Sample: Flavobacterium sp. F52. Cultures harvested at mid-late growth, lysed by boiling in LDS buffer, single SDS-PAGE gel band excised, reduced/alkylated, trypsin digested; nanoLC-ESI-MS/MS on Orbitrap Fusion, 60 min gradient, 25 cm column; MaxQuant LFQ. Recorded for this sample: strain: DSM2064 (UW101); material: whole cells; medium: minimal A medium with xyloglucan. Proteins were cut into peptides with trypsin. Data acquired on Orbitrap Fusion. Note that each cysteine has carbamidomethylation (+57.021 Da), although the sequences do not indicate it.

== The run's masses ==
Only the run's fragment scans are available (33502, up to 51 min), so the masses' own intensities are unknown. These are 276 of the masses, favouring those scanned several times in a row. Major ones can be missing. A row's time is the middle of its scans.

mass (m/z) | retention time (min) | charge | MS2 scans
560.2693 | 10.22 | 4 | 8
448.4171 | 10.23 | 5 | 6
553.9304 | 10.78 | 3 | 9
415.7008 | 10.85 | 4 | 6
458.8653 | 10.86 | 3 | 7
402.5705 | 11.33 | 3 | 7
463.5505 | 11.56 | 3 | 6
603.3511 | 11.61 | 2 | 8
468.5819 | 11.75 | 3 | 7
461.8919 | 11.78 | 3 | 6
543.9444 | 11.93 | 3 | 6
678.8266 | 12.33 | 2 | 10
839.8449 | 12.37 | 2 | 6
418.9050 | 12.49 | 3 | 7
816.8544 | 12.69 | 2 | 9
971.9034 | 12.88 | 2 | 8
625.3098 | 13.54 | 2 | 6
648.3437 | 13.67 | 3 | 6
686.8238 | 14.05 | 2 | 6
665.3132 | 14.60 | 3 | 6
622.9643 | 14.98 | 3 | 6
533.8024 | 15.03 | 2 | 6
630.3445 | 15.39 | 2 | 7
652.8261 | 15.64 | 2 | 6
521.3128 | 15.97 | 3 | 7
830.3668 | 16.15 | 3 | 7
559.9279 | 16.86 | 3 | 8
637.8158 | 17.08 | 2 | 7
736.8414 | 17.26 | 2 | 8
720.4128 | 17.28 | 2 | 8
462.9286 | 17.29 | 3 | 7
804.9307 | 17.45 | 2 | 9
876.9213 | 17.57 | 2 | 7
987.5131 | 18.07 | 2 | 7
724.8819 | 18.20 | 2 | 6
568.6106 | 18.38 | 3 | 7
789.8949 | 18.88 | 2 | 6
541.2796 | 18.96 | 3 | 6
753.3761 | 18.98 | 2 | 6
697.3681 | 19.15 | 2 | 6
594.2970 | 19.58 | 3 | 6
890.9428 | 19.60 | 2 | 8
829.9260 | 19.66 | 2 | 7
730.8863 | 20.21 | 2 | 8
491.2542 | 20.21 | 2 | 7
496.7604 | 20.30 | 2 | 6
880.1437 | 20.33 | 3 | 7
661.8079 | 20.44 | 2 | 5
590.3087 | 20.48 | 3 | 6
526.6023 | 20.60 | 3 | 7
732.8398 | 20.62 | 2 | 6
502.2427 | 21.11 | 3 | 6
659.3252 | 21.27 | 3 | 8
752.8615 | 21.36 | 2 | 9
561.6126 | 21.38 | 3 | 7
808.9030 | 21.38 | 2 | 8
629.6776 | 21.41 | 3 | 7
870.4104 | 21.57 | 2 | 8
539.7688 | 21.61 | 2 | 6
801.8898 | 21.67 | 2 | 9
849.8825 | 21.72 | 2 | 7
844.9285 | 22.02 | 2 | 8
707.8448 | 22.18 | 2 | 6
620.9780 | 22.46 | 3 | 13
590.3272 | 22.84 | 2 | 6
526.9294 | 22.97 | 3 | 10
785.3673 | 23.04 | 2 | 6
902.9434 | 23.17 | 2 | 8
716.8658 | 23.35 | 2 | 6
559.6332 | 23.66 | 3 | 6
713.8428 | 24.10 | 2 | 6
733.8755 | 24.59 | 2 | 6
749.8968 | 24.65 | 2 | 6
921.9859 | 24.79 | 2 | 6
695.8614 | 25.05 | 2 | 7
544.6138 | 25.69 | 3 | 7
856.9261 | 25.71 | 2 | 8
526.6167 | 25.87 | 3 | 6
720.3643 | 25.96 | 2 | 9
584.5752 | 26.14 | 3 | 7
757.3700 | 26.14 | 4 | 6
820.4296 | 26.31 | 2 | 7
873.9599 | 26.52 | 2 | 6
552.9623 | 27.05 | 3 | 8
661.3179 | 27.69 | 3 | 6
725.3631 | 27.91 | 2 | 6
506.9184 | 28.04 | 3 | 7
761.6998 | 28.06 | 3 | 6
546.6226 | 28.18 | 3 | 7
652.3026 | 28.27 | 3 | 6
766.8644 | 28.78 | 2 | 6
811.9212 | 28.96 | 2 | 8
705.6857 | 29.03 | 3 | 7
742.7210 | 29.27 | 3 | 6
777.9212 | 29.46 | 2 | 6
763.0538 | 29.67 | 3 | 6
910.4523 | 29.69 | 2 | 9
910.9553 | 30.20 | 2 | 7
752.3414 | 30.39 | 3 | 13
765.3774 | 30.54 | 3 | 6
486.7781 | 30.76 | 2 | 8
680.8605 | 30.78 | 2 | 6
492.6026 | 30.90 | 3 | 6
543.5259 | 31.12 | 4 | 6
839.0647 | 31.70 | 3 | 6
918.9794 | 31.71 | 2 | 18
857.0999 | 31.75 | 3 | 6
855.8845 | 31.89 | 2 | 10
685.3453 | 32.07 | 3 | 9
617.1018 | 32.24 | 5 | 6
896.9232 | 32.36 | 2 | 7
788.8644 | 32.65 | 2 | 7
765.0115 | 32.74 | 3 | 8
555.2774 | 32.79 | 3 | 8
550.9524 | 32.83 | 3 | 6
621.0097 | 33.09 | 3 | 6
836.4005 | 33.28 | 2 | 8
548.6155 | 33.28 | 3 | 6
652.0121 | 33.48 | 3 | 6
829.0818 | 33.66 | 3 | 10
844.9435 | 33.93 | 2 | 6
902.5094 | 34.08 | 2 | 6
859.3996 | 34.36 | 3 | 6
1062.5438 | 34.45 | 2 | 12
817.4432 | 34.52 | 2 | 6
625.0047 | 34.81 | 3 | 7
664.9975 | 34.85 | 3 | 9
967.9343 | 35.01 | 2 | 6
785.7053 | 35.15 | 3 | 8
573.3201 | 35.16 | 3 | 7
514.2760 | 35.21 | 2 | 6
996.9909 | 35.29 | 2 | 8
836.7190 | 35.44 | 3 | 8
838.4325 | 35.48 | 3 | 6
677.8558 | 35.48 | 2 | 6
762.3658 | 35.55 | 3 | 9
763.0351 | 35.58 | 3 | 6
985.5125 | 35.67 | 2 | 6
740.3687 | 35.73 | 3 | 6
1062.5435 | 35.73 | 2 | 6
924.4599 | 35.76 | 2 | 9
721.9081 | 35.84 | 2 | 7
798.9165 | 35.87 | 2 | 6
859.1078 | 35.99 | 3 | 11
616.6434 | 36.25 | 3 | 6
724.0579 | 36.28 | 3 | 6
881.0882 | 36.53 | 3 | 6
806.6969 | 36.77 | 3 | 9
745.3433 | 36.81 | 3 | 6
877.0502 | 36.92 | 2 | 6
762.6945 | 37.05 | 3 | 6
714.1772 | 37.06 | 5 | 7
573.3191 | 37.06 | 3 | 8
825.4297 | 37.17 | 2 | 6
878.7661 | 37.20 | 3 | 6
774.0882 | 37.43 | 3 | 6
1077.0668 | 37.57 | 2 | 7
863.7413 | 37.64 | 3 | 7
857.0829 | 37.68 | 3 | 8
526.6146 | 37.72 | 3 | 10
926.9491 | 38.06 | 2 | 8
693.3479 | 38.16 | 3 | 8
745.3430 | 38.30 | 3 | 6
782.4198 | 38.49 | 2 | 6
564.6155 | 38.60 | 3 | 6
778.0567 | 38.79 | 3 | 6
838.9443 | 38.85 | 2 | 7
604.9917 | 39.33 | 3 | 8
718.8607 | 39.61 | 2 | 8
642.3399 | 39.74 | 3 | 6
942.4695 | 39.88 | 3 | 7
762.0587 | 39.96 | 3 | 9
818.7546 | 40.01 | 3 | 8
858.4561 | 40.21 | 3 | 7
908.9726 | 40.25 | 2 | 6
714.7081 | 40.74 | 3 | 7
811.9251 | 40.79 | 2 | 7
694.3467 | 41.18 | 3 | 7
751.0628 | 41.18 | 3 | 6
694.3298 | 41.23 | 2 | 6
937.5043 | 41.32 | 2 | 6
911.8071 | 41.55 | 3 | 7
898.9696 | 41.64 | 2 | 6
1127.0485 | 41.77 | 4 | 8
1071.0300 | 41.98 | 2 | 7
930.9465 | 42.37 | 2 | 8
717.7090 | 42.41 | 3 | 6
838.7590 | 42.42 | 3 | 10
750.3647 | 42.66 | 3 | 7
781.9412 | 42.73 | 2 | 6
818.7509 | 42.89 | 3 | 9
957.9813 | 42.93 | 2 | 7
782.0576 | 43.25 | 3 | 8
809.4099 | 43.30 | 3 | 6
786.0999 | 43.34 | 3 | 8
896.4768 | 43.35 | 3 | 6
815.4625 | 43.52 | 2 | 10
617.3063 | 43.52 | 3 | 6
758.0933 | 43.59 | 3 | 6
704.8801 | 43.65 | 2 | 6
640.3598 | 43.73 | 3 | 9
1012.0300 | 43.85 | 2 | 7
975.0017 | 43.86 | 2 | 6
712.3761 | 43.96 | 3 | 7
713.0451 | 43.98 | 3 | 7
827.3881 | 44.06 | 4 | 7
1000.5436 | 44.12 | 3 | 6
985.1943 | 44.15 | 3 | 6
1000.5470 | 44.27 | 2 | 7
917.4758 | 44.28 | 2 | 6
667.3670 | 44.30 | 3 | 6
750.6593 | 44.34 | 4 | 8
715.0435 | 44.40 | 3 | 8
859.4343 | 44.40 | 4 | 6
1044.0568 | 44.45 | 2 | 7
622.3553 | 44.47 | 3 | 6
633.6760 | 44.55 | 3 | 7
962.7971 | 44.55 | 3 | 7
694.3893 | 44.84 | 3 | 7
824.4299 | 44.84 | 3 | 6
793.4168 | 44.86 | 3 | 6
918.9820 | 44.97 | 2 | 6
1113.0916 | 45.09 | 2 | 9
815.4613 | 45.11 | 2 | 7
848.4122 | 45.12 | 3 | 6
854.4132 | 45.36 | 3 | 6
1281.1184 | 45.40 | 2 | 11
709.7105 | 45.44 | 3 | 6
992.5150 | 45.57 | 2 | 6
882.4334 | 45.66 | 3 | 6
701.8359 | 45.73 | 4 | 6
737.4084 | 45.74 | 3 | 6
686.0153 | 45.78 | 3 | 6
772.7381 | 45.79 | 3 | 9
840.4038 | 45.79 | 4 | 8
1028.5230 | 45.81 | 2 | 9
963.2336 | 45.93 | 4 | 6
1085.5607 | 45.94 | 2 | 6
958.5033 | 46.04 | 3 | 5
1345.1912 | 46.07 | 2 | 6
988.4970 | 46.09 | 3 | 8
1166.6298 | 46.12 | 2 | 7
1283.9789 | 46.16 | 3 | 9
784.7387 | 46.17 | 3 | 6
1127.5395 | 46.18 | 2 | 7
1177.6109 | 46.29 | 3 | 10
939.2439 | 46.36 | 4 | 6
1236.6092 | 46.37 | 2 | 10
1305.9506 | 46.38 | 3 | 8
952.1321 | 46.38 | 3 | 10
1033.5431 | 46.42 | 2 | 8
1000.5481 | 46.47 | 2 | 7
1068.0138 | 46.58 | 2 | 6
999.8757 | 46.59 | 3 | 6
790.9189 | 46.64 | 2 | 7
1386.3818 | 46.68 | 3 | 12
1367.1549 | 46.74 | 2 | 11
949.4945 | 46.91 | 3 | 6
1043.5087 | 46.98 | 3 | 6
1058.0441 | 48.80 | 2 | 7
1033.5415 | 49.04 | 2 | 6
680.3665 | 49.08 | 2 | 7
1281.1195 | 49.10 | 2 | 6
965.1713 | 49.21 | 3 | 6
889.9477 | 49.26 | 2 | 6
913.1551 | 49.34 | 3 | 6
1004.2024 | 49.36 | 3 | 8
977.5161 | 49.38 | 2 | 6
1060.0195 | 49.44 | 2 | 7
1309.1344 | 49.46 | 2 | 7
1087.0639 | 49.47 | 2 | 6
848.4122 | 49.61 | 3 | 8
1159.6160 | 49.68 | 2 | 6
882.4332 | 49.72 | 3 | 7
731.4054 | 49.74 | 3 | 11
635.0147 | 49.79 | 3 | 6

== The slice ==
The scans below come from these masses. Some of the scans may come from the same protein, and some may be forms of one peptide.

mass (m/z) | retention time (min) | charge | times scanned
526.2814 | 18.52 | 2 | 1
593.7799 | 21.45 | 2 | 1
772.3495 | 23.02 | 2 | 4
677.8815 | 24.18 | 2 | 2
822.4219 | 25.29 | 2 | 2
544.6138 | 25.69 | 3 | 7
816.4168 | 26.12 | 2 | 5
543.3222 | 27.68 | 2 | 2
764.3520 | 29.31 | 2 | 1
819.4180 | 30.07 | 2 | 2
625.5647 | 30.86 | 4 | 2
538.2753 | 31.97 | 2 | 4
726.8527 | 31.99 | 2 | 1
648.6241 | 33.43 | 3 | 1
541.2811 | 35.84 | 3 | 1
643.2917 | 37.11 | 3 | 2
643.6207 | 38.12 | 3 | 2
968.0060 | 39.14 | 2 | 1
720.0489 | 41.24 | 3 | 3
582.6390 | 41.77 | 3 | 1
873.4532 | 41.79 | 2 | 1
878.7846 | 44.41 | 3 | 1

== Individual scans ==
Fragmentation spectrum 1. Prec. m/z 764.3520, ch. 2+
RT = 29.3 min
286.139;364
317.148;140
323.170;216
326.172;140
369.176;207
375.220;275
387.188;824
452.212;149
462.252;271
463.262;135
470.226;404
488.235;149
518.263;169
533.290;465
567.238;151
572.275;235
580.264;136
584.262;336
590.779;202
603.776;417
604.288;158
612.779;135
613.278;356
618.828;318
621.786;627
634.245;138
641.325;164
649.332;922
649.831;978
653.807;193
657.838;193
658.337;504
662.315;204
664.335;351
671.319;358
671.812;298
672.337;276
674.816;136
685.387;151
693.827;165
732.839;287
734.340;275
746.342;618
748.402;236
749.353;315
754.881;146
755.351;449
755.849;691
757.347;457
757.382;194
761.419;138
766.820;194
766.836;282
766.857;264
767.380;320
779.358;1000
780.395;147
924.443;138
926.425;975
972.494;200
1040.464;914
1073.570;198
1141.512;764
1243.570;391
Best candidate: ADVTTNFDMASVEK (almost certain)
Peaks accounted for:
* 779.358 = y7
* 926.425 = y8
* 1040.464 = y9
* 387.188 = b4
* 1141.512 = y10
* 755.849 = precursor-NH3^2
* 621.786 = y11^2
* 533.290 = y5
* 755.351 = precursor-H2O^2
* 470.226 = b5-H2O
* 286.139 = b3
* 671.319 = y12^2
* 613.278 = y11-NH3^2
* 664.335 = y6
* 584.262 = b6-H2O
* 749.353 = b7
* 375.220 = y3
* 462.252 = y4
* 369.176 = b4-H2O
* 662.315 = y12-H2O^2
* 488.235 = b5
* 612.779 = y11-H2O^2

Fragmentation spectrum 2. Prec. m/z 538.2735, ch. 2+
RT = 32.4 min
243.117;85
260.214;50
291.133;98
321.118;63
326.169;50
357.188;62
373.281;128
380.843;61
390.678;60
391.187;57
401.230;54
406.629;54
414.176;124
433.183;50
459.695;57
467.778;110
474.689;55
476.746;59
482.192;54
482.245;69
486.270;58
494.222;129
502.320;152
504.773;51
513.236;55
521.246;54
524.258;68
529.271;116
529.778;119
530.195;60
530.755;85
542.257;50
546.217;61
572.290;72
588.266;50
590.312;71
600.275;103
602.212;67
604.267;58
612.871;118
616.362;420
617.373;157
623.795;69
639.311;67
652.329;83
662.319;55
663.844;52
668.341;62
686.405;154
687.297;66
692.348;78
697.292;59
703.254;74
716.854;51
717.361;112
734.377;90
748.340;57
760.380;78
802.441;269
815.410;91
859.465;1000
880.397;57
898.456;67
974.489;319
Best candidate: TDGWNEILK (almost certain)
Peaks accounted for:
* 859.465 = y7
* 616.362 = y5
* 974.489 = y8
* 802.441 = y6
* 502.320 = y4
* 373.281 = y3
* 529.778 = precursor-H2O^2 iso1
* 529.271 = precursor-H2O^2

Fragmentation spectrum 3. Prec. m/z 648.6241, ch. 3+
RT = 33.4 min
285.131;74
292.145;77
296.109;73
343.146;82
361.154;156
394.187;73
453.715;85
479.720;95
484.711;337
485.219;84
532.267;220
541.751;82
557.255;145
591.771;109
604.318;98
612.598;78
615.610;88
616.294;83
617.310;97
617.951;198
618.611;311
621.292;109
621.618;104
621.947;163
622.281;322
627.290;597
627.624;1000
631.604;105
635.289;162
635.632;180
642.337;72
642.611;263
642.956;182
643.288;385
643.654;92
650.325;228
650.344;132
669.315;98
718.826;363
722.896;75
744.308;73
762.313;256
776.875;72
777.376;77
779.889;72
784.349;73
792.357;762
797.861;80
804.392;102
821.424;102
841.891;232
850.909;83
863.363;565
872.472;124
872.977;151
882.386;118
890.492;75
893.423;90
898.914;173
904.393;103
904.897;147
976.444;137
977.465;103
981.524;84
Best candidate: M[Oxidation]NVFHWHLTDDNGWR (almost certain)
Peaks accounted for:
* 627.624 = precursor-CH4SO^3 iso1
* 792.357 = y12^2
* 627.290 = precursor-CH4SO^3
* 863.363 = y7
* 718.826 = y11^2
* 484.711 = b7^2
* 762.313 = y6
* 841.891 = y13^2
* 898.914 = y14^2
* 361.154 = b3
* 557.255 = y9^2
* 976.444 = y8
* 591.771 = b9^2
* 479.720 = y8-H2O^2
* 343.146 = b3-H2O
* 744.308 = y6-H2O

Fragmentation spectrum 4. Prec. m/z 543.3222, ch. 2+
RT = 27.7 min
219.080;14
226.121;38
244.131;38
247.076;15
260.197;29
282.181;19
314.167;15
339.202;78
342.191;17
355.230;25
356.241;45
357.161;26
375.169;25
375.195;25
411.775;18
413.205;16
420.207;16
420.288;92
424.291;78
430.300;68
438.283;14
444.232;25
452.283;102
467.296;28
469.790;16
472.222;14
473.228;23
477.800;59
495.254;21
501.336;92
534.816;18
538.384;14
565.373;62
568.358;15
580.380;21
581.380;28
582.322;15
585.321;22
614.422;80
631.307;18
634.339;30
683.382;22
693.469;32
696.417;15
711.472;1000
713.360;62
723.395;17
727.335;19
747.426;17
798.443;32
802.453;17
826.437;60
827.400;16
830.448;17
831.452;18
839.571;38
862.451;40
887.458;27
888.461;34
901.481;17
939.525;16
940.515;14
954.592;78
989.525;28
Best candidate: MDKPLAGILK (almost certain)
Peaks accounted for:
* 711.472 = y7
* 452.283 = PLAGI internal
* 501.336 = y5
* 420.288 = y8^2
* 614.422 = y6
* 339.202 = PLAG internal
* 954.592 = y9
* 430.300 = y4
* 713.360 = b7
* 826.437 = b8
* 477.800 = y9^2
* 356.241 = y7^2
* 839.571 = y8
* 260.197 = y2
* 357.161 = b3-H2O
* 355.230 = LAGI internal
* 375.169 = b3
* 282.181 = PLA internal
* 534.816 = precursor-NH3^2
* 411.775 = y8-NH3^2
* 939.525 = b9
* 247.076 = b2
* 219.080 = a2
* 472.222 = b4

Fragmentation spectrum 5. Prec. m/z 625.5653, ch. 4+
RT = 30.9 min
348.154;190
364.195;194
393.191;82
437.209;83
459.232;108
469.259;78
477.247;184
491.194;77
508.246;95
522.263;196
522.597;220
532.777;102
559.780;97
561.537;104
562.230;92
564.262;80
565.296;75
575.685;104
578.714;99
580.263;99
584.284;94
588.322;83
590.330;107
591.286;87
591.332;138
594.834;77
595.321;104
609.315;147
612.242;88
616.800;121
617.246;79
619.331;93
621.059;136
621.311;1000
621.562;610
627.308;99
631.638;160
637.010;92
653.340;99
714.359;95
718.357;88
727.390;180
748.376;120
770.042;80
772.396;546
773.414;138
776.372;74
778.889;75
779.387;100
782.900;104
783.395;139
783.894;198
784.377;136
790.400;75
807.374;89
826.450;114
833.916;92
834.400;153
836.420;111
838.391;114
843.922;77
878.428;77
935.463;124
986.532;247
Best candidate: QQHNALDKPYSVYEVHLGSWK (highly likely)
Peaks accounted for:
* 621.311 = precursor-NH3^4
* 621.562 = precursor-NH3^4 iso1
* 522.597 = y13^3 iso1
* 783.894 = y13^2 iso2
* 522.263 = y13^3
* 364.195 = y6^2
* 348.154 = PYS internal
* 477.247 = y4
* 727.390 = y6
* 609.315 = y10^2
* 783.395 = y13^2 iso1
* 621.059 = precursor-H2O^4
* 935.463 = b8
* 748.376 = y19^3
* 826.450 = y7
* 459.232 = y4-H2O
* 590.330 = y5
* 561.537 = y19^4
* 782.900 = y13^2
* 559.780 = y9^2
* 508.246 = b9-NH3^2
* 562.230 = b5-NH3
* 807.374 = b7
* 878.428 = b15-NH3^2
* 491.194 = b4-NH3

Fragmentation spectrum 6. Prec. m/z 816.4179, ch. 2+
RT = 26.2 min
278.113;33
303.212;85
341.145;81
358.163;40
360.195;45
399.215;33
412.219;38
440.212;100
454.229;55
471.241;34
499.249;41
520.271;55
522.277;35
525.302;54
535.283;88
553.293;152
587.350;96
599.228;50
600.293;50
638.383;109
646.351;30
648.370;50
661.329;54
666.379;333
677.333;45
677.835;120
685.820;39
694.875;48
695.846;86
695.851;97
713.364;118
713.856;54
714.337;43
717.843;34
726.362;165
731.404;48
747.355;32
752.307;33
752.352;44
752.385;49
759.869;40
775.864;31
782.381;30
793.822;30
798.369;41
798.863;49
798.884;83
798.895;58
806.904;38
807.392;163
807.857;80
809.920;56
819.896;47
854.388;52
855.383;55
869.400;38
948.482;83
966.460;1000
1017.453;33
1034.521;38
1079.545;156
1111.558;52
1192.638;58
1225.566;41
Best candidate: GPGEVLLPSYGSGDKR (highly likely)
Peaks accounted for:
* 966.460 = y9
* 666.379 = b7
* 1079.545 = y10
* 553.293 = b6
* 638.383 = a7
* 440.212 = b5
* 535.283 = b6-H2O
* 303.212 = y2
* 341.145 = b4
* 1192.638 = y11
* 525.302 = a6
* 648.370 = b7-H2O
* 869.400 = y8
* 412.219 = a5
* 646.351 = y12^2
* 782.381 = y7
Looks chimeric with: YLKDYDTTNLDIR, 2+, precursor 815.41. Ions: b4 520.271, y6 731.404, b6 798.369, y10 1225.566

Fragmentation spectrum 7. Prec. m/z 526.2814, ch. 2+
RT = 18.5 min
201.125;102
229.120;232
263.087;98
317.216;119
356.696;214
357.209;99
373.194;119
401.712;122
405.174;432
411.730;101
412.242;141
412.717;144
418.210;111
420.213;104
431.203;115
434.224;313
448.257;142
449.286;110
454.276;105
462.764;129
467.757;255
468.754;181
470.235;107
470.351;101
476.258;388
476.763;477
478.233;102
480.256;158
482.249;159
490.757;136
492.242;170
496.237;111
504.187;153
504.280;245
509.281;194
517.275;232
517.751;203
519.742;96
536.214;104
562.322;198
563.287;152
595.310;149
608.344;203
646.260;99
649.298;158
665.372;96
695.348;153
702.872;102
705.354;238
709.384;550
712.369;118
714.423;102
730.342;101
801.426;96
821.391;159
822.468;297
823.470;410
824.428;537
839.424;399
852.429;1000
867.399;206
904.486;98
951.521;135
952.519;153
Best candidate: AKFEQMIGK (almost certain)
Peaks accounted for:
* 852.429 = y7
* 405.174 = FEQ internal
* 476.258 = b4
* 705.354 = y6
* 517.275 = precursor-H2O^2
* 482.249 = y8-NH3^2
* 448.257 = y4
* 490.757 = y8^2
* 317.216 = y3
* 418.210 = y7-NH3^2
* 536.214 = FEQM internal

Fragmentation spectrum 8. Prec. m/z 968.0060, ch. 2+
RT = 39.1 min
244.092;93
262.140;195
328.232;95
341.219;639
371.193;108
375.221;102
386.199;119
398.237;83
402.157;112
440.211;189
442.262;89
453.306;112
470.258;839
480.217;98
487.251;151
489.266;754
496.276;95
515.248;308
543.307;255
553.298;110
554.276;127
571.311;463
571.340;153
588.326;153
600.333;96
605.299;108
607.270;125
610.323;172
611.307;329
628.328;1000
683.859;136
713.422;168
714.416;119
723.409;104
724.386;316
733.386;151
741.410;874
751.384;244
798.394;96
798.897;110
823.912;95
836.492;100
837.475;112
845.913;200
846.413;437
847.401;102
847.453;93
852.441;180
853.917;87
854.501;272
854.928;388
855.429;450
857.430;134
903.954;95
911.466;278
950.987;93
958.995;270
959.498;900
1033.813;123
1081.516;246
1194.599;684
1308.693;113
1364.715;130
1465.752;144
Best candidate: IINETGILNDTYVNLDK (almost certain)
Peaks accounted for:
* 628.328 = b6
* 959.498 = precursor-NH3^2
* 741.410 = b7
* 470.258 = b4
* 489.266 = y4
* 1194.599 = y10
* 341.219 = b3
* 571.311 = b5
* 855.429 = y15^2 iso1
* 846.413 = y15-NH3^2
* 854.928 = y15^2
* 611.307 = b6-NH3
* 724.386 = b7-NH3
* 911.466 = y16^2
* 854.501 = b8
* 958.995 = precursor-H2O^2
* 1081.516 = y9
* 751.384 = y6
* 845.913 = y15-H2O^2
* 262.140 = y2
* 852.441 = y7
* 610.323 = b6-H2O
* 713.422 = a7
* 588.326 = y5
* 733.386 = y13^2
* 1465.752 = y13
* 1364.715 = y12
* 554.276 = b5-NH3
* 837.475 = b8-NH3
* 553.298 = b5-H2O
* 723.409 = b7-H2O
* 375.221 = y3
* 836.492 = b8-H2O
* 600.333 = a6
* 244.092 = NE internal
* 398.237 = GILN internal

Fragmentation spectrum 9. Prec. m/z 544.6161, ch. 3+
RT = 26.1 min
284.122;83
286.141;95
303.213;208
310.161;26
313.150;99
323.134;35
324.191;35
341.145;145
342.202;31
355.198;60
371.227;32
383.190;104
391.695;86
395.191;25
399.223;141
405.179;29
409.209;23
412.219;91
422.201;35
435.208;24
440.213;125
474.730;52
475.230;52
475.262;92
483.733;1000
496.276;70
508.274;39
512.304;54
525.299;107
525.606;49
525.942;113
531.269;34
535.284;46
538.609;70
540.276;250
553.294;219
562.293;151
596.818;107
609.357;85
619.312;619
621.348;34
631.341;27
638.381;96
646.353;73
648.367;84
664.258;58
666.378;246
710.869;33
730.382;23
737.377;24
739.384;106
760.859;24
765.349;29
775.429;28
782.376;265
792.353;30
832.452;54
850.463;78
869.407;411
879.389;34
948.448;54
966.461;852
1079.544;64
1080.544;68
Same neutral mass as scan 6, in a different charge state and at about the same time. Shared peaks include scan 6's b6, b7, y2, y7, y8, y9, y10 and y12^2.
Best candidate: GPGEVLLPSYGSGDKR (almost certain)
Peaks accounted for:
* 483.733 = y9^2
* 966.461 = y9
* 619.312 = y6
* 869.407 = y8
* 782.376 = y7
* 540.276 = y10^2
* 666.378 = b7
* 553.294 = b6
* 303.213 = y2
* 562.293 = y5
* 341.145 = b4
* 399.223 = GEVL internal
* 440.213 = b5
* 525.299 = a6
* 596.818 = y11^2
* 739.384 = y14^2
* 383.190 = PGEV internal
* 313.150 = a4
* 638.381 = a7
* 286.141 = GEV internal
* 475.262 = y4
* 412.219 = a5
* 391.695 = y7^2
* 609.357 = PGEVLL internal
* 648.367 = b7-H2O
* 284.122 = PGE internal
* 850.463 = b9
* 646.353 = y12^2
* 496.276 = PGEVL internal
* 538.609 = precursor-H2O^3
* 1080.544 = y10 iso1
* 1079.544 = y10
* 832.452 = b9-H2O
* 948.448 = y9-H2O
* 475.230 = y9-H2O^2 iso1
* 474.730 = y9-H2O^2
* 525.606 = y15^3
* 535.284 = b6-H2O
* 323.134 = b4-H2O
* 422.201 = b5-H2O
* 324.191 = EVL-H2O internal
* 531.269 = y10-H2O^2
* 710.869 = y13^2
* 342.202 = EVL internal
* 765.349 = y7-NH3
* 405.179 = PSYG internal
* 310.161 = y6^2
* 435.208 = y8^2
* 730.382 = y14-H2O^2

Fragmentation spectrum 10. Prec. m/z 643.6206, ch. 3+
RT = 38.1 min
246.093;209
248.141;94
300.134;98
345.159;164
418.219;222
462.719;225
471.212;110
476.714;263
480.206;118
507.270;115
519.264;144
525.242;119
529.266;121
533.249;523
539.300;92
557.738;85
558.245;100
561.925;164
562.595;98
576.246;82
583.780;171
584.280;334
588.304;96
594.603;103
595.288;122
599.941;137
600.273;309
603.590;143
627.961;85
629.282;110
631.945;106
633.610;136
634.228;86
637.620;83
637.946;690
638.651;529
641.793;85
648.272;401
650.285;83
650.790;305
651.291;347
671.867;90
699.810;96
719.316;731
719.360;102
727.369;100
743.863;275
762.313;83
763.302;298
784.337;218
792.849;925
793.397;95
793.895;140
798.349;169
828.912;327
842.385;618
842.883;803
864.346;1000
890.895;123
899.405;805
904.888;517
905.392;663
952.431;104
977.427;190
Best candidate: MNVFHWHLTDDN[Deamidated]GWR (almost certain)
Peaks accounted for:
* 864.346 = y7
* 792.849 = y12^2
* 899.405 = y14^2
* 842.883 = y13^2 iso1
* 719.316 = y11^2
* 637.946 = precursor-NH3^3
* 842.385 = y13^2
* 533.249 = y4
* 648.272 = y5
* 651.291 = y10^2 iso1
* 650.790 = y10^2
* 763.302 = y6
* 476.714 = b7^2
* 418.219 = y3
* 784.337 = y12-NH3^2
* 246.093 = b2
* 977.427 = y8
* 583.780 = b9^2
* 798.349 = b6-NH3
* 561.925 = y13^3
* 345.159 = b3
* 599.941 = y14^3
* 890.895 = y14-NH3^2
* 480.206 = y8-H2O^2
* 471.212 = FHW internal
* 629.282 = b5
* 952.431 = b7
* 637.620 = precursor-H2O^3

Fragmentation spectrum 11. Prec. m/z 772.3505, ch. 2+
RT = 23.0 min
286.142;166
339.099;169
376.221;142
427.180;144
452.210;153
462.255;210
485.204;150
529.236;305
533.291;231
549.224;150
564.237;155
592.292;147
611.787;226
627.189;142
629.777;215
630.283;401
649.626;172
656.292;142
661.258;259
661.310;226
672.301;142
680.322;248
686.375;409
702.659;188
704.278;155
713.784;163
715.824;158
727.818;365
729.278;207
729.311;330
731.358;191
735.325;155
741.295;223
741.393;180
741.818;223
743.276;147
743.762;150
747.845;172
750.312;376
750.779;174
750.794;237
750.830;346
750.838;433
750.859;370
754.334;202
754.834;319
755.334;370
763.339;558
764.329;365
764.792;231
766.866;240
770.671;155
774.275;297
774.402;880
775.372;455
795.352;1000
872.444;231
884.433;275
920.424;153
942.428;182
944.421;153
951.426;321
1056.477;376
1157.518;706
Compared with scan 1, the neutral mass is about 16.00 Da heavier. Shared peaks include scan 1's b3, y4 and y5. Shifted by that mass: scan 1's y6 to 680.322, y7 to 795.352, y8 to 942.428, y9 to 1056.477, y10 to 1157.518.
Best candidate: ADVTTNFDM[Oxidation]ASVEK (almost certain)
Peaks accounted for:
* 795.352 = y7
* 1157.518 = y10
* 763.339 = precursor-H2O^2
* 1056.477 = y9
* 727.818 = y13-H2O^2
* 680.322 = y6
* 533.291 = y5
* 629.777 = y11^2
* 462.255 = y4
* 731.358 = y7-CH4SO
* 942.428 = y8
* 286.142 = b3

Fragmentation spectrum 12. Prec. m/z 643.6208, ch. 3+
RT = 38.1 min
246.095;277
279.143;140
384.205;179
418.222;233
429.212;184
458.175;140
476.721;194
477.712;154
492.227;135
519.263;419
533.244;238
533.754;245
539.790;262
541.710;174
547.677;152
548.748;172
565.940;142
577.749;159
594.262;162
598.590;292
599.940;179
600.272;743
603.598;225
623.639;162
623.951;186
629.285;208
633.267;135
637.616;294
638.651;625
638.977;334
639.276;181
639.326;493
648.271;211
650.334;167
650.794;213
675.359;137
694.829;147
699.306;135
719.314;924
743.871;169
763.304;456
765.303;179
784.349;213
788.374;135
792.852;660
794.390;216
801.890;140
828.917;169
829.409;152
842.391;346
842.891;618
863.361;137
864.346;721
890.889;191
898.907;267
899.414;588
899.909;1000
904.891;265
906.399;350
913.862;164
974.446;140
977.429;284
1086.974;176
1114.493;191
Same precursor as scan 10 and at about the same time. Recurring here: that scan's y7, y8, y10^2, y11^2, y12^2, y13^2, y14^2 and y14^3.
Best candidate: MNVFHWHLTDDN[Deamidated]GWR (almost certain)
Peaks accounted for:
* 899.909 = y14^2 iso1
* 719.314 = y11^2
* 864.346 = y7
* 792.852 = y12^2
* 842.891 = y13^2 iso1
* 899.414 = y14^2
* 763.304 = y6
* 842.391 = y13^2
* 637.616 = precursor-H2O^3
* 977.429 = y8
* 246.095 = b2
* 533.244 = y4
* 418.222 = y3
* 650.794 = y10^2
* 784.349 = y12-NH3^2
* 648.271 = y5
* 629.285 = b5
* 476.721 = b7^2
* 890.889 = y14-NH3^2
* 1114.493 = y9
* 384.205 = VFH internal
* 599.940 = y14^3
* 548.748 = y9-H2O^2
* 492.227 = b4

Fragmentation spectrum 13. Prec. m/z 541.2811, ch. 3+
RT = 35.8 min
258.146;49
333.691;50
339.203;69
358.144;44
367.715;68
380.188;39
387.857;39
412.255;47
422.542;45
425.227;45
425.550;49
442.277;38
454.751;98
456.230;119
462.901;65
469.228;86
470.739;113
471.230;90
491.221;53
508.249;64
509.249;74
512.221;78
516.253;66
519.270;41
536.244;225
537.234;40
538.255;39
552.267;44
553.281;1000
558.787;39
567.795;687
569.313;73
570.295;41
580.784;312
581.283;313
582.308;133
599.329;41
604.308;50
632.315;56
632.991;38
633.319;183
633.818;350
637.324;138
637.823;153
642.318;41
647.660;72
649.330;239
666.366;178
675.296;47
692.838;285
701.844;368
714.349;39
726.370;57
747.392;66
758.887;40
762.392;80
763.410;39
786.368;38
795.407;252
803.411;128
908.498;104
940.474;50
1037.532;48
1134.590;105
Best candidate: GISVMPEIEIPGHSR (almost certain)
Peaks accounted for:
* 553.281 = y5
* 567.795 = y10^2
* 795.407 = y7
* 649.330 = y6-NH3
* 633.319 = y11^2
* 666.366 = y6
* 456.230 = y4
* 1134.590 = y10
* 908.498 = y8
* 454.751 = y8^2
* 471.230 = MPEI internal
* 469.228 = PEIE internal
* 339.203 = b4-H2O
* 726.370 = y13^2
* 333.691 = y6^2
* 258.146 = b3
* 1037.532 = y9
* 358.144 = MPE internal
* 519.270 = y9^2
* 558.787 = y10-H2O^2
* 714.349 = b7

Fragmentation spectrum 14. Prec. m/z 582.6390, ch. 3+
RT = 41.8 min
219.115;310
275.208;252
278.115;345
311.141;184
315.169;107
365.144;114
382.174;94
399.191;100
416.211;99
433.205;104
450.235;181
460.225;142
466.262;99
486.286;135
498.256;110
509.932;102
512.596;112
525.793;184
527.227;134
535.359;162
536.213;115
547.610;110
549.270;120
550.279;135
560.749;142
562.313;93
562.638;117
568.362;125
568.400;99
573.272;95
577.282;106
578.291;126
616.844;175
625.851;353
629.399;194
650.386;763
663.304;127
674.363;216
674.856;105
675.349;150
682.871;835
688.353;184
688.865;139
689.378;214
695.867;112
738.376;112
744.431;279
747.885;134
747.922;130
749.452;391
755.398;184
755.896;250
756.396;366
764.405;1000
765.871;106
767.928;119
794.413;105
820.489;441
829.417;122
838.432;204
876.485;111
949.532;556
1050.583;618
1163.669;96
Best candidate: AFYNSLTEAVDLFKK (almost certain)
Peaks accounted for:
* 764.405 = y13^2
* 682.871 = y12^2
* 650.386 = y5
* 1050.583 = y9
* 949.532 = y8
* 820.489 = y7
* 749.452 = y6
* 756.396 = y13-NH3^2 iso1
* 625.851 = y11^2
* 278.115 = YN internal
* 219.115 = b2
* 275.208 = y2
* 755.896 = y13-NH3^2
* 674.363 = y12-NH3^2
* 525.793 = y9^2
* 755.398 = y13-H2O^2
* 616.844 = y11-H2O^2
* 535.359 = y4
* 829.417 = y14-NH3^2
* 365.144 = YNS internal
* 416.211 = NSLT internal
* 466.262 = y8-H2O^2
* 1163.669 = y10
* 382.174 = b3

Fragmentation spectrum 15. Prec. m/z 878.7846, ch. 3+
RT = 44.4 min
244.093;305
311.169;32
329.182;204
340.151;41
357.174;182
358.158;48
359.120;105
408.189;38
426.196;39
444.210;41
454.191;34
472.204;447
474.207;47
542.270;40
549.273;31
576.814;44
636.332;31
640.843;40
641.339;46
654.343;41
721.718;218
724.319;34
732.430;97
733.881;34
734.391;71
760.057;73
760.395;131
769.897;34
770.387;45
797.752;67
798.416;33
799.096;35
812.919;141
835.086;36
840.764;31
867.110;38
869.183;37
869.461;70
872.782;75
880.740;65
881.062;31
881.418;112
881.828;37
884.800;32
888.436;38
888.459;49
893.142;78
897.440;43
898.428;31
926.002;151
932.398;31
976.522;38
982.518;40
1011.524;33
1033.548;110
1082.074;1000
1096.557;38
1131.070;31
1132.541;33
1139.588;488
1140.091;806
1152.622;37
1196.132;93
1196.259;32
Best candidate: GGEIDPNTLISAWQGISYGIESAKK (almost certain)
Peaks accounted for:
* 1082.074 = y20^2
* 1140.091 = y21^2 iso1
* 1139.588 = y21^2
* 472.204 = b5
* 244.093 = b3
* 329.182 = a4
* 357.174 = b4
* 926.002 = y17^2
* 812.919 = y15^2
* 760.395 = y14-H2O^2
* 1033.548 = y19^2
* 732.430 = y7
* 1196.132 = y22^2
* 872.782 = precursor-H2O^3
* 869.461 = y16^2
* 797.752 = y22^3
* 358.158 = EID internal
* 641.339 = y12^2 iso1
* 576.814 = y11^2
* 897.440 = b9
* 444.210 = a5
* 340.151 = EID-H2O internal
* 640.843 = y12^2
* 982.518 = y9
* 976.522 = y18^2
* 1152.622 = y11
* 733.881 = y13^2
* 454.191 = b5-H2O
* 1131.070 = y21-NH3^2
* 840.764 = y23^3

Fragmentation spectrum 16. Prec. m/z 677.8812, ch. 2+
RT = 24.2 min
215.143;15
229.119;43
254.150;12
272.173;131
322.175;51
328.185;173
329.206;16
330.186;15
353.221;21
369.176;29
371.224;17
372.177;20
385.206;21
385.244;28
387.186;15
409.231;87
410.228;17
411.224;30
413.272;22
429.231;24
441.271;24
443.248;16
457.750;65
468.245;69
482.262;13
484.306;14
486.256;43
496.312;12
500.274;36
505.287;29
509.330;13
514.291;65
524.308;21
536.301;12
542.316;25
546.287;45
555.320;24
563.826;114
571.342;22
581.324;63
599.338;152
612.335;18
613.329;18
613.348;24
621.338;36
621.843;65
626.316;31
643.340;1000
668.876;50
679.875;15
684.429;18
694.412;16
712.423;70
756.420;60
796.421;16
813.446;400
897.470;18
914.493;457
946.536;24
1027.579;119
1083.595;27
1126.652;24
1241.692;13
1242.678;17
Best candidate: IDVLTGIPHHPR (almost certain)
Peaks accounted for:
* 643.340 = y5
* 914.493 = y8
* 813.446 = y7
* 328.185 = b3
* 599.338 = b6
* 272.173 = y2
* 1027.579 = y9
* 563.826 = y10^2
* 409.231 = y3
* 712.423 = b7
* 514.291 = y9^2
* 457.750 = y8^2
* 581.324 = b6-H2O
* 756.420 = y6
* 668.876 = precursor-H2O^2
* 546.287 = y4
* 229.119 = b2
* 621.338 = y11^2
* 626.316 = y5-NH3
* 505.287 = y9-H2O^2
* 385.244 = LTGI internal
* 1083.595 = b10
* 542.316 = b5
* 441.271 = b4
* 555.320 = y10-NH3^2
* 1126.652 = y10
* 946.536 = b9
* 429.231 = DVLT internal
* 571.342 = a6
* 413.272 = a4
* 524.308 = b5-H2O
* 372.177 = PHH internal
* 612.335 = y11-H2O^2
* 684.429 = a7
* 897.470 = y8-NH3
* 694.412 = b7-H2O
* 796.421 = y7-NH3

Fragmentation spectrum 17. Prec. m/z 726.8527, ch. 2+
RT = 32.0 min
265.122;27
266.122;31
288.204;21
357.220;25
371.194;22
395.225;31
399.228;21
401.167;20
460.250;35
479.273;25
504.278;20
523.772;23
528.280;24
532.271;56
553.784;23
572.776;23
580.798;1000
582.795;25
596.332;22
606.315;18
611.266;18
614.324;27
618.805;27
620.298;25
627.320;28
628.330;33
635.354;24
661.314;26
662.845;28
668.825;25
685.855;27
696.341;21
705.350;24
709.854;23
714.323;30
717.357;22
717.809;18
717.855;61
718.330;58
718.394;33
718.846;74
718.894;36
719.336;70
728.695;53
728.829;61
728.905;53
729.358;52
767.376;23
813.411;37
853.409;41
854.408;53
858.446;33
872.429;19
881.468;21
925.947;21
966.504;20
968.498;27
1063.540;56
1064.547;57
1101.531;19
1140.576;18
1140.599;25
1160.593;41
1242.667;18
Best candidate: YEPPISAYDEIR (almost certain)
Peaks accounted for:
* 580.798 = y10^2
* 717.855 = precursor-H2O^2
* 718.330 = precursor-NH3^2
* 1064.547 = y9 iso1
* 532.271 = y4
* 1063.540 = y9
* 1160.593 = y10
* 853.409 = y7
* 395.225 = PPIS internal
* 265.122 = a2
* 399.228 = y3-H2O
* 288.204 = y2
* 966.504 = y8

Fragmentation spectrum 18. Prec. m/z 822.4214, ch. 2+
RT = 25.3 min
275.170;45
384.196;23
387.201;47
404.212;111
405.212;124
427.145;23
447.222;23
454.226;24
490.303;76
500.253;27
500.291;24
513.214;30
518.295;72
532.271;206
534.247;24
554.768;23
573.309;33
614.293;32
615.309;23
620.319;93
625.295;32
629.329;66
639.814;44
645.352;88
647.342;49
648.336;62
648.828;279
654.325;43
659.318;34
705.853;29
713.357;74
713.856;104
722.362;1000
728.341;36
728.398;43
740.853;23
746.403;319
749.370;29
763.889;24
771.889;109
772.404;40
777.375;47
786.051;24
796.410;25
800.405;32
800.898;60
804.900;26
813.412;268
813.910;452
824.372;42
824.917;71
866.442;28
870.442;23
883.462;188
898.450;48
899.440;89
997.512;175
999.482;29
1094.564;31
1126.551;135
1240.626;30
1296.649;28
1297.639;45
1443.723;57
Best candidate: TVFGLENHTIQEGAK (almost certain)
Peaks accounted for:
* 722.362 = y13^2
* 813.910 = precursor-NH3^2
* 746.403 = y7
* 648.828 = y12^2
* 813.412 = precursor-H2O^2
* 532.271 = y5
* 883.462 = y8
* 997.512 = y9
* 1126.551 = y10
* 405.212 = b4
* 404.212 = y4
* 771.889 = y14^2
* 713.856 = b13^2
* 620.319 = y11^2
* 645.352 = y6
* 490.303 = a5
* 713.357 = y13-H2O^2
* 518.295 = b5
* 629.329 = b6-H2O
* 1443.723 = y13
* 647.342 = b6
* 898.450 = b8
* 387.201 = b4-H2O
* 275.170 = y3
* 639.814 = y12-H2O^2
* 728.398 = y7-H2O
* 1094.564 = b10-H2O
* 1240.626 = b11
* 749.370 = b14^2
* 999.482 = b9
* 866.442 = y8-NH3
* 1296.649 = y12
* 500.253 = b9^2
* 500.291 = b5-H2O
* 447.222 = FGLE internal
* 740.853 = b14-NH3^2
* 870.442 = a8
* 554.768 = y10-H2O^2

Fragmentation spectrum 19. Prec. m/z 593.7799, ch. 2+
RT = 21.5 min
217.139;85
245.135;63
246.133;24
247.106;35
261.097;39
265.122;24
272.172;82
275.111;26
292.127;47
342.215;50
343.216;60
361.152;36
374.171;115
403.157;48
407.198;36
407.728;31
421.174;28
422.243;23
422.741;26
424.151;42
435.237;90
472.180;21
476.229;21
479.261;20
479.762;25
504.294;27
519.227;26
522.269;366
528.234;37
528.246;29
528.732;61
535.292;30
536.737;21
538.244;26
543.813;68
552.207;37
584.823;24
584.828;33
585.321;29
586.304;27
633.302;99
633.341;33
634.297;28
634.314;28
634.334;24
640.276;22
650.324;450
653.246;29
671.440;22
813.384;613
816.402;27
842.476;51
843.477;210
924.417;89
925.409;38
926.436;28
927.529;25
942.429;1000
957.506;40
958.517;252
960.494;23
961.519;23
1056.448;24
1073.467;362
Best candidate: IMEYQSYPR (almost certain)
Peaks accounted for:
* 942.429 = y7
* 813.384 = y6
* 650.324 = y5
* 522.269 = y4
* 1073.467 = y8
* 374.171 = b3
* 633.302 = y5-NH3
* 435.237 = y3
* 924.417 = y7-H2O
* 217.139 = a2
* 272.172 = y2
* 245.135 = b2
* 528.732 = y8-NH3^2
* 292.127 = YQ internal
* 424.151 = MEY internal
* 925.409 = y7-NH3
* 528.234 = y8-H2O^2
* 407.198 = y6^2
* 421.174 = EYQ internal
* 519.227 = b4-H2O
* 1056.448 = y8-NH3

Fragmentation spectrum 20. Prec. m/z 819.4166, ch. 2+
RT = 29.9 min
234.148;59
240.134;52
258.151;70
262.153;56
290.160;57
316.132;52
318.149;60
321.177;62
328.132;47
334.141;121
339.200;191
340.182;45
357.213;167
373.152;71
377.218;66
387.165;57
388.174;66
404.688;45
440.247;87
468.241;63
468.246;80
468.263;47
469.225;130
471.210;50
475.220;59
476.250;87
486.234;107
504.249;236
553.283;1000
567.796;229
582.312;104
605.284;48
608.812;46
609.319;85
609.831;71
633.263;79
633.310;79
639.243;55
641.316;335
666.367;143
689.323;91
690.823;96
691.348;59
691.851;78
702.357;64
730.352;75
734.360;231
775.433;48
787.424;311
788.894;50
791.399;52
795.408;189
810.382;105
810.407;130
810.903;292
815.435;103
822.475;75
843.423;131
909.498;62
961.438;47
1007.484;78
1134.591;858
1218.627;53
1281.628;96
Against scan 13, the neutral mass is about 16.00 Da heavier. The peaks in common include scan 13's y5, y6, y7, y10 and y10^2. Moved by the same mass, divided by the ion's charge: scan 13's b7 to 730.352, y11^2 to 641.316, y13^2 to 734.360.
Best candidate: GISVM[Oxidation]PEIEIPGHSR (almost certain)
Peaks accounted for:
* 553.283 = y5
* 1134.591 = y10
* 641.316 = y11^2
* 787.424 = precursor-CH4SO^2
* 810.903 = precursor-NH3^2
* 504.249 = b5
* 734.360 = y13^2
* 567.796 = y10^2
* 339.200 = b4-H2O
* 795.408 = y7
* 357.213 = b4
* 666.367 = y6
* 843.423 = b8
* 810.407 = precursor-H2O^2
* 469.225 = PEIE internal
* 334.141 = SVM[Oxidation] internal
* 486.234 = b5-H2O
* 582.312 = PEIEI internal
* 815.435 = a8
* 1281.628 = y11
* 440.247 = b5-CH4SO
* 476.250 = a5
* 609.319 = y11-CH4SO^2
* 730.352 = b7
* 262.153 = y2
* 240.134 = b3-H2O
* 316.132 = SVM[Oxidation]-H2O internal

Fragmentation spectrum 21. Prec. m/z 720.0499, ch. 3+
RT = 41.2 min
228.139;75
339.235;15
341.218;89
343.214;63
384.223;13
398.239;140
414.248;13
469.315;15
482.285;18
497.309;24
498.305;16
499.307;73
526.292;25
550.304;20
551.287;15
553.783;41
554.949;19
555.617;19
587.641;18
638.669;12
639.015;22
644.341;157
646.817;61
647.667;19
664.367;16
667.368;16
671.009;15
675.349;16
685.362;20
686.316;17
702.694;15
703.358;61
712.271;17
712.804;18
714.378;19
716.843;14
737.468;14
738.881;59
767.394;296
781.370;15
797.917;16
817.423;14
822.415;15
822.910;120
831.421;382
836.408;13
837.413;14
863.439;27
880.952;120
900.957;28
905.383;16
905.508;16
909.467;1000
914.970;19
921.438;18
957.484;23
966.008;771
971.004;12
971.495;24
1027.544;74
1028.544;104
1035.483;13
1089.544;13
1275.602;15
Best candidate: NIIGVQGALWSEYLDRPAR (almost certain)
Peaks accounted for:
* 909.467 = y16^2
* 966.008 = y17^2
* 831.421 = y14^2
* 767.394 = y13^2
* 644.341 = y17^3
* 398.239 = b4
* 822.910 = y14-NH3^2
* 880.952 = y15^2
* 341.218 = b3
* 499.307 = y4
* 646.817 = y10^2
* 703.358 = y11^2
* 738.881 = y12^2
* 553.783 = y9^2
* 900.957 = y16-NH3^2
* 497.309 = b5
* 957.484 = y17-NH3^2
* 714.378 = precursor-NH3^3
* 482.285 = y4-NH3
* 822.415 = y14-H2O^2
* 469.315 = a5
* 1275.602 = y10-NH3
* 1089.544 = y9-NH3

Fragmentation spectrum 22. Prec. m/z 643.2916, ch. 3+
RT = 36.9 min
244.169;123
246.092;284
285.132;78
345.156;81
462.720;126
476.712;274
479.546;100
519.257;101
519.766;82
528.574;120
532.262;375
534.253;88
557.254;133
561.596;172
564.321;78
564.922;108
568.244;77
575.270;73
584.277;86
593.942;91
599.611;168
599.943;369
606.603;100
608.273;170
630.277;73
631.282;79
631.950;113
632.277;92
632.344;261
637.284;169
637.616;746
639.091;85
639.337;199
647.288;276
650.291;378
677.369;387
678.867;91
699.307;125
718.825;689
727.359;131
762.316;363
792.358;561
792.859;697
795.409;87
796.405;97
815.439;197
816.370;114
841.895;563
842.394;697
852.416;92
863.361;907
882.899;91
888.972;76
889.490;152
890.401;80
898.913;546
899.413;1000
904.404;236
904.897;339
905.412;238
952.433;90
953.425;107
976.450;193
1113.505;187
Relative to scan 10, this peptide measures about 0.99 Da lighter. Shared peaks include scan 10's b2, b3, b7 and b7^2. Moved by the same mass: scan 10's y4 to 532.262, y5 to 647.288, y6 to 762.316, y7 to 863.361, y8 to 976.450.
Best candidate: MNVFHWHLTDDNGWR (almost certain)
Peaks accounted for:
* 899.413 = y14^2 iso1
* 863.361 = y7
* 637.616 = precursor-NH3^3
* 842.394 = y13^2 iso1
* 792.859 = y12^2 iso1
* 718.825 = y11^2
* 841.895 = y13^2
* 792.358 = y12^2
* 898.913 = y14^2
* 650.291 = y10^2
* 532.262 = y4
* 762.316 = y6
* 246.092 = b2
* 647.288 = y5
* 476.712 = b7^2
* 976.450 = y8
* 1113.505 = y9
* 561.596 = y13^3
* 608.273 = FHWH internal
* 637.284 = precursor-H2O^3
* 599.611 = y14^3
* 557.254 = y9^2
* 528.574 = y12^3
* 952.433 = b7
* 345.156 = b3
* 890.401 = y14-NH3^2
* 285.132 = FH internal
* 575.270 = b9-NH3^2

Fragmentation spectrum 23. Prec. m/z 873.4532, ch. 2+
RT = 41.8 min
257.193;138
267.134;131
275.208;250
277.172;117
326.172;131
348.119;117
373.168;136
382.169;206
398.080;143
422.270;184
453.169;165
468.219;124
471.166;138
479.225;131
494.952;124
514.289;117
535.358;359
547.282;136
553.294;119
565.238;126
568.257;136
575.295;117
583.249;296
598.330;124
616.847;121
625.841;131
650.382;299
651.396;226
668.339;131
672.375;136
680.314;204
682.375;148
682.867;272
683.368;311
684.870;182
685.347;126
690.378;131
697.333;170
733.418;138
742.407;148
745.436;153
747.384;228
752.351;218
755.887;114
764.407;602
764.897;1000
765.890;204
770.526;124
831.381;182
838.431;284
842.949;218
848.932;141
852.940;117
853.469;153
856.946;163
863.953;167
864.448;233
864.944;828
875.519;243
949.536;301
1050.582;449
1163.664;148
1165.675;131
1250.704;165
The same neutral mass as scan 14, at another charge and at about the same time. The peaks in common include scan 14's y2, y4, y5, y8, y9, y10, y12^2 and y13^2.
Best candidate: AFYNSLTEAVDLFKK (almost certain)
Peaks accounted for:
* 864.944 = precursor-NH3^2
* 764.407 = y13^2
* 1050.582 = y9
* 535.358 = y4
* 683.368 = y12^2 iso1
* 949.536 = y8
* 650.382 = y5
* 583.249 = b5
* 682.867 = y12^2
* 275.208 = y2
* 864.448 = precursor-H2O^2
* 382.169 = b3
* 422.270 = y3
* 1250.704 = y11
* 1163.664 = y10
* 565.238 = b5-H2O
* 616.847 = y11-H2O^2
* 755.887 = y13-NH3^2

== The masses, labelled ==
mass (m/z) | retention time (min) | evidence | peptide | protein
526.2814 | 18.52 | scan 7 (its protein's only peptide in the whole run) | AKFEQMIGK | GH3 auxin-responsive promoter (A0AAC9CYX6) (rests on one peptide)
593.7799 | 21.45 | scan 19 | IMEYQSYPR | beta-N-acetylhexosaminidase (A0ABY0LU68)
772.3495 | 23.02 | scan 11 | ADVTTNFDM[Oxidation]ASVEK | AsmA family protein (A0A444VTI3)
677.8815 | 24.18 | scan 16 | IDVLTGIPHHPR | beta-N-acetylhexosaminidase (A0ABY0LU68)
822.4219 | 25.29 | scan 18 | TVFGLENHTIQEGAK | -
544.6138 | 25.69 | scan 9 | GPGEVLLPSYGSGDKR | beta-N-acetylhexosaminidase (A0ABY0LU68)
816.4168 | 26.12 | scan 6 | GPGEVLLPSYGSGDKR | beta-N-acetylhexosaminidase (A0ABY0LU68)
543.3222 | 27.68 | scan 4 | MDKPLAGILK | AsmA family protein (A0A444VTI3)
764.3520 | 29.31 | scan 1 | ADVTTNFDMASVEK | AsmA family protein (A0A444VTI3)
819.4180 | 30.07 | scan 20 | GISVM[Oxidation]PEIEIPGHSR | beta-N-acetylhexosaminidase (A0ABY0LU68)
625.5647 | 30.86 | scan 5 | QQHNALDKPYSVYEVHLGSWK | -
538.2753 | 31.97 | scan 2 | TDGWNEILK | beta-N-acetylhexosaminidase (A0ABY0LU68)
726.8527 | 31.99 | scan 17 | YEPPISAYDEIR | -
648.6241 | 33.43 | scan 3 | M[Oxidation]NVFHWHLTDDNGWR | beta-N-acetylhexosaminidase (A0ABY0LU68)
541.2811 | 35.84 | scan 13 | GISVMPEIEIPGHSR | beta-N-acetylhexosaminidase (A0ABY0LU68)
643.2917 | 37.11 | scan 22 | MNVFHWHLTDDNGWR | beta-N-acetylhexosaminidase (A0ABY0LU68)
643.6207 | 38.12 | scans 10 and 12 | MNVFHWHLTDDN[Deamidated]GWR | beta-N-acetylhexosaminidase (A0ABY0LU68)
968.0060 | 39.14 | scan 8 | IINETGILNDTYVNLDK | AsmA family protein (A0A444VTI3)
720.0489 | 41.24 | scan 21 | NIIGVQGALWSEYLDRPAR | beta-N-acetylhexosaminidase (A0ABY0LU68)
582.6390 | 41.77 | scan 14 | AFYNSLTEAVDLFKK | -
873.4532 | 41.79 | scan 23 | AFYNSLTEAVDLFKK | -
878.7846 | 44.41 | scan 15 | GGEIDPNTLISAWQGISYGIESAKK | beta-N-acetylhexosaminidase (A0ABY0LU68)

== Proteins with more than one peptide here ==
- Scans 1, 4, 8 and 11: 3 peptides of AsmA family protein (NU08_4071, A0A444VTI3, Flavobacterium anhuiense). These scans cover residues 343-359 and 405-428 of its 867 residues.
- Scans 2, 3, 6, 9, 10, 12, 13, 15, 16, 19, 20, 21 and 22: 8 peptides of beta-N-acetylhexosaminidase (SAMN02927916_2816, A0ABY0LU68, Flavobacterium anhuiense). These scans cover residues 182-196, 213-228, 249-263, 370-403, 457-484 and 761-772 of its 833 residues.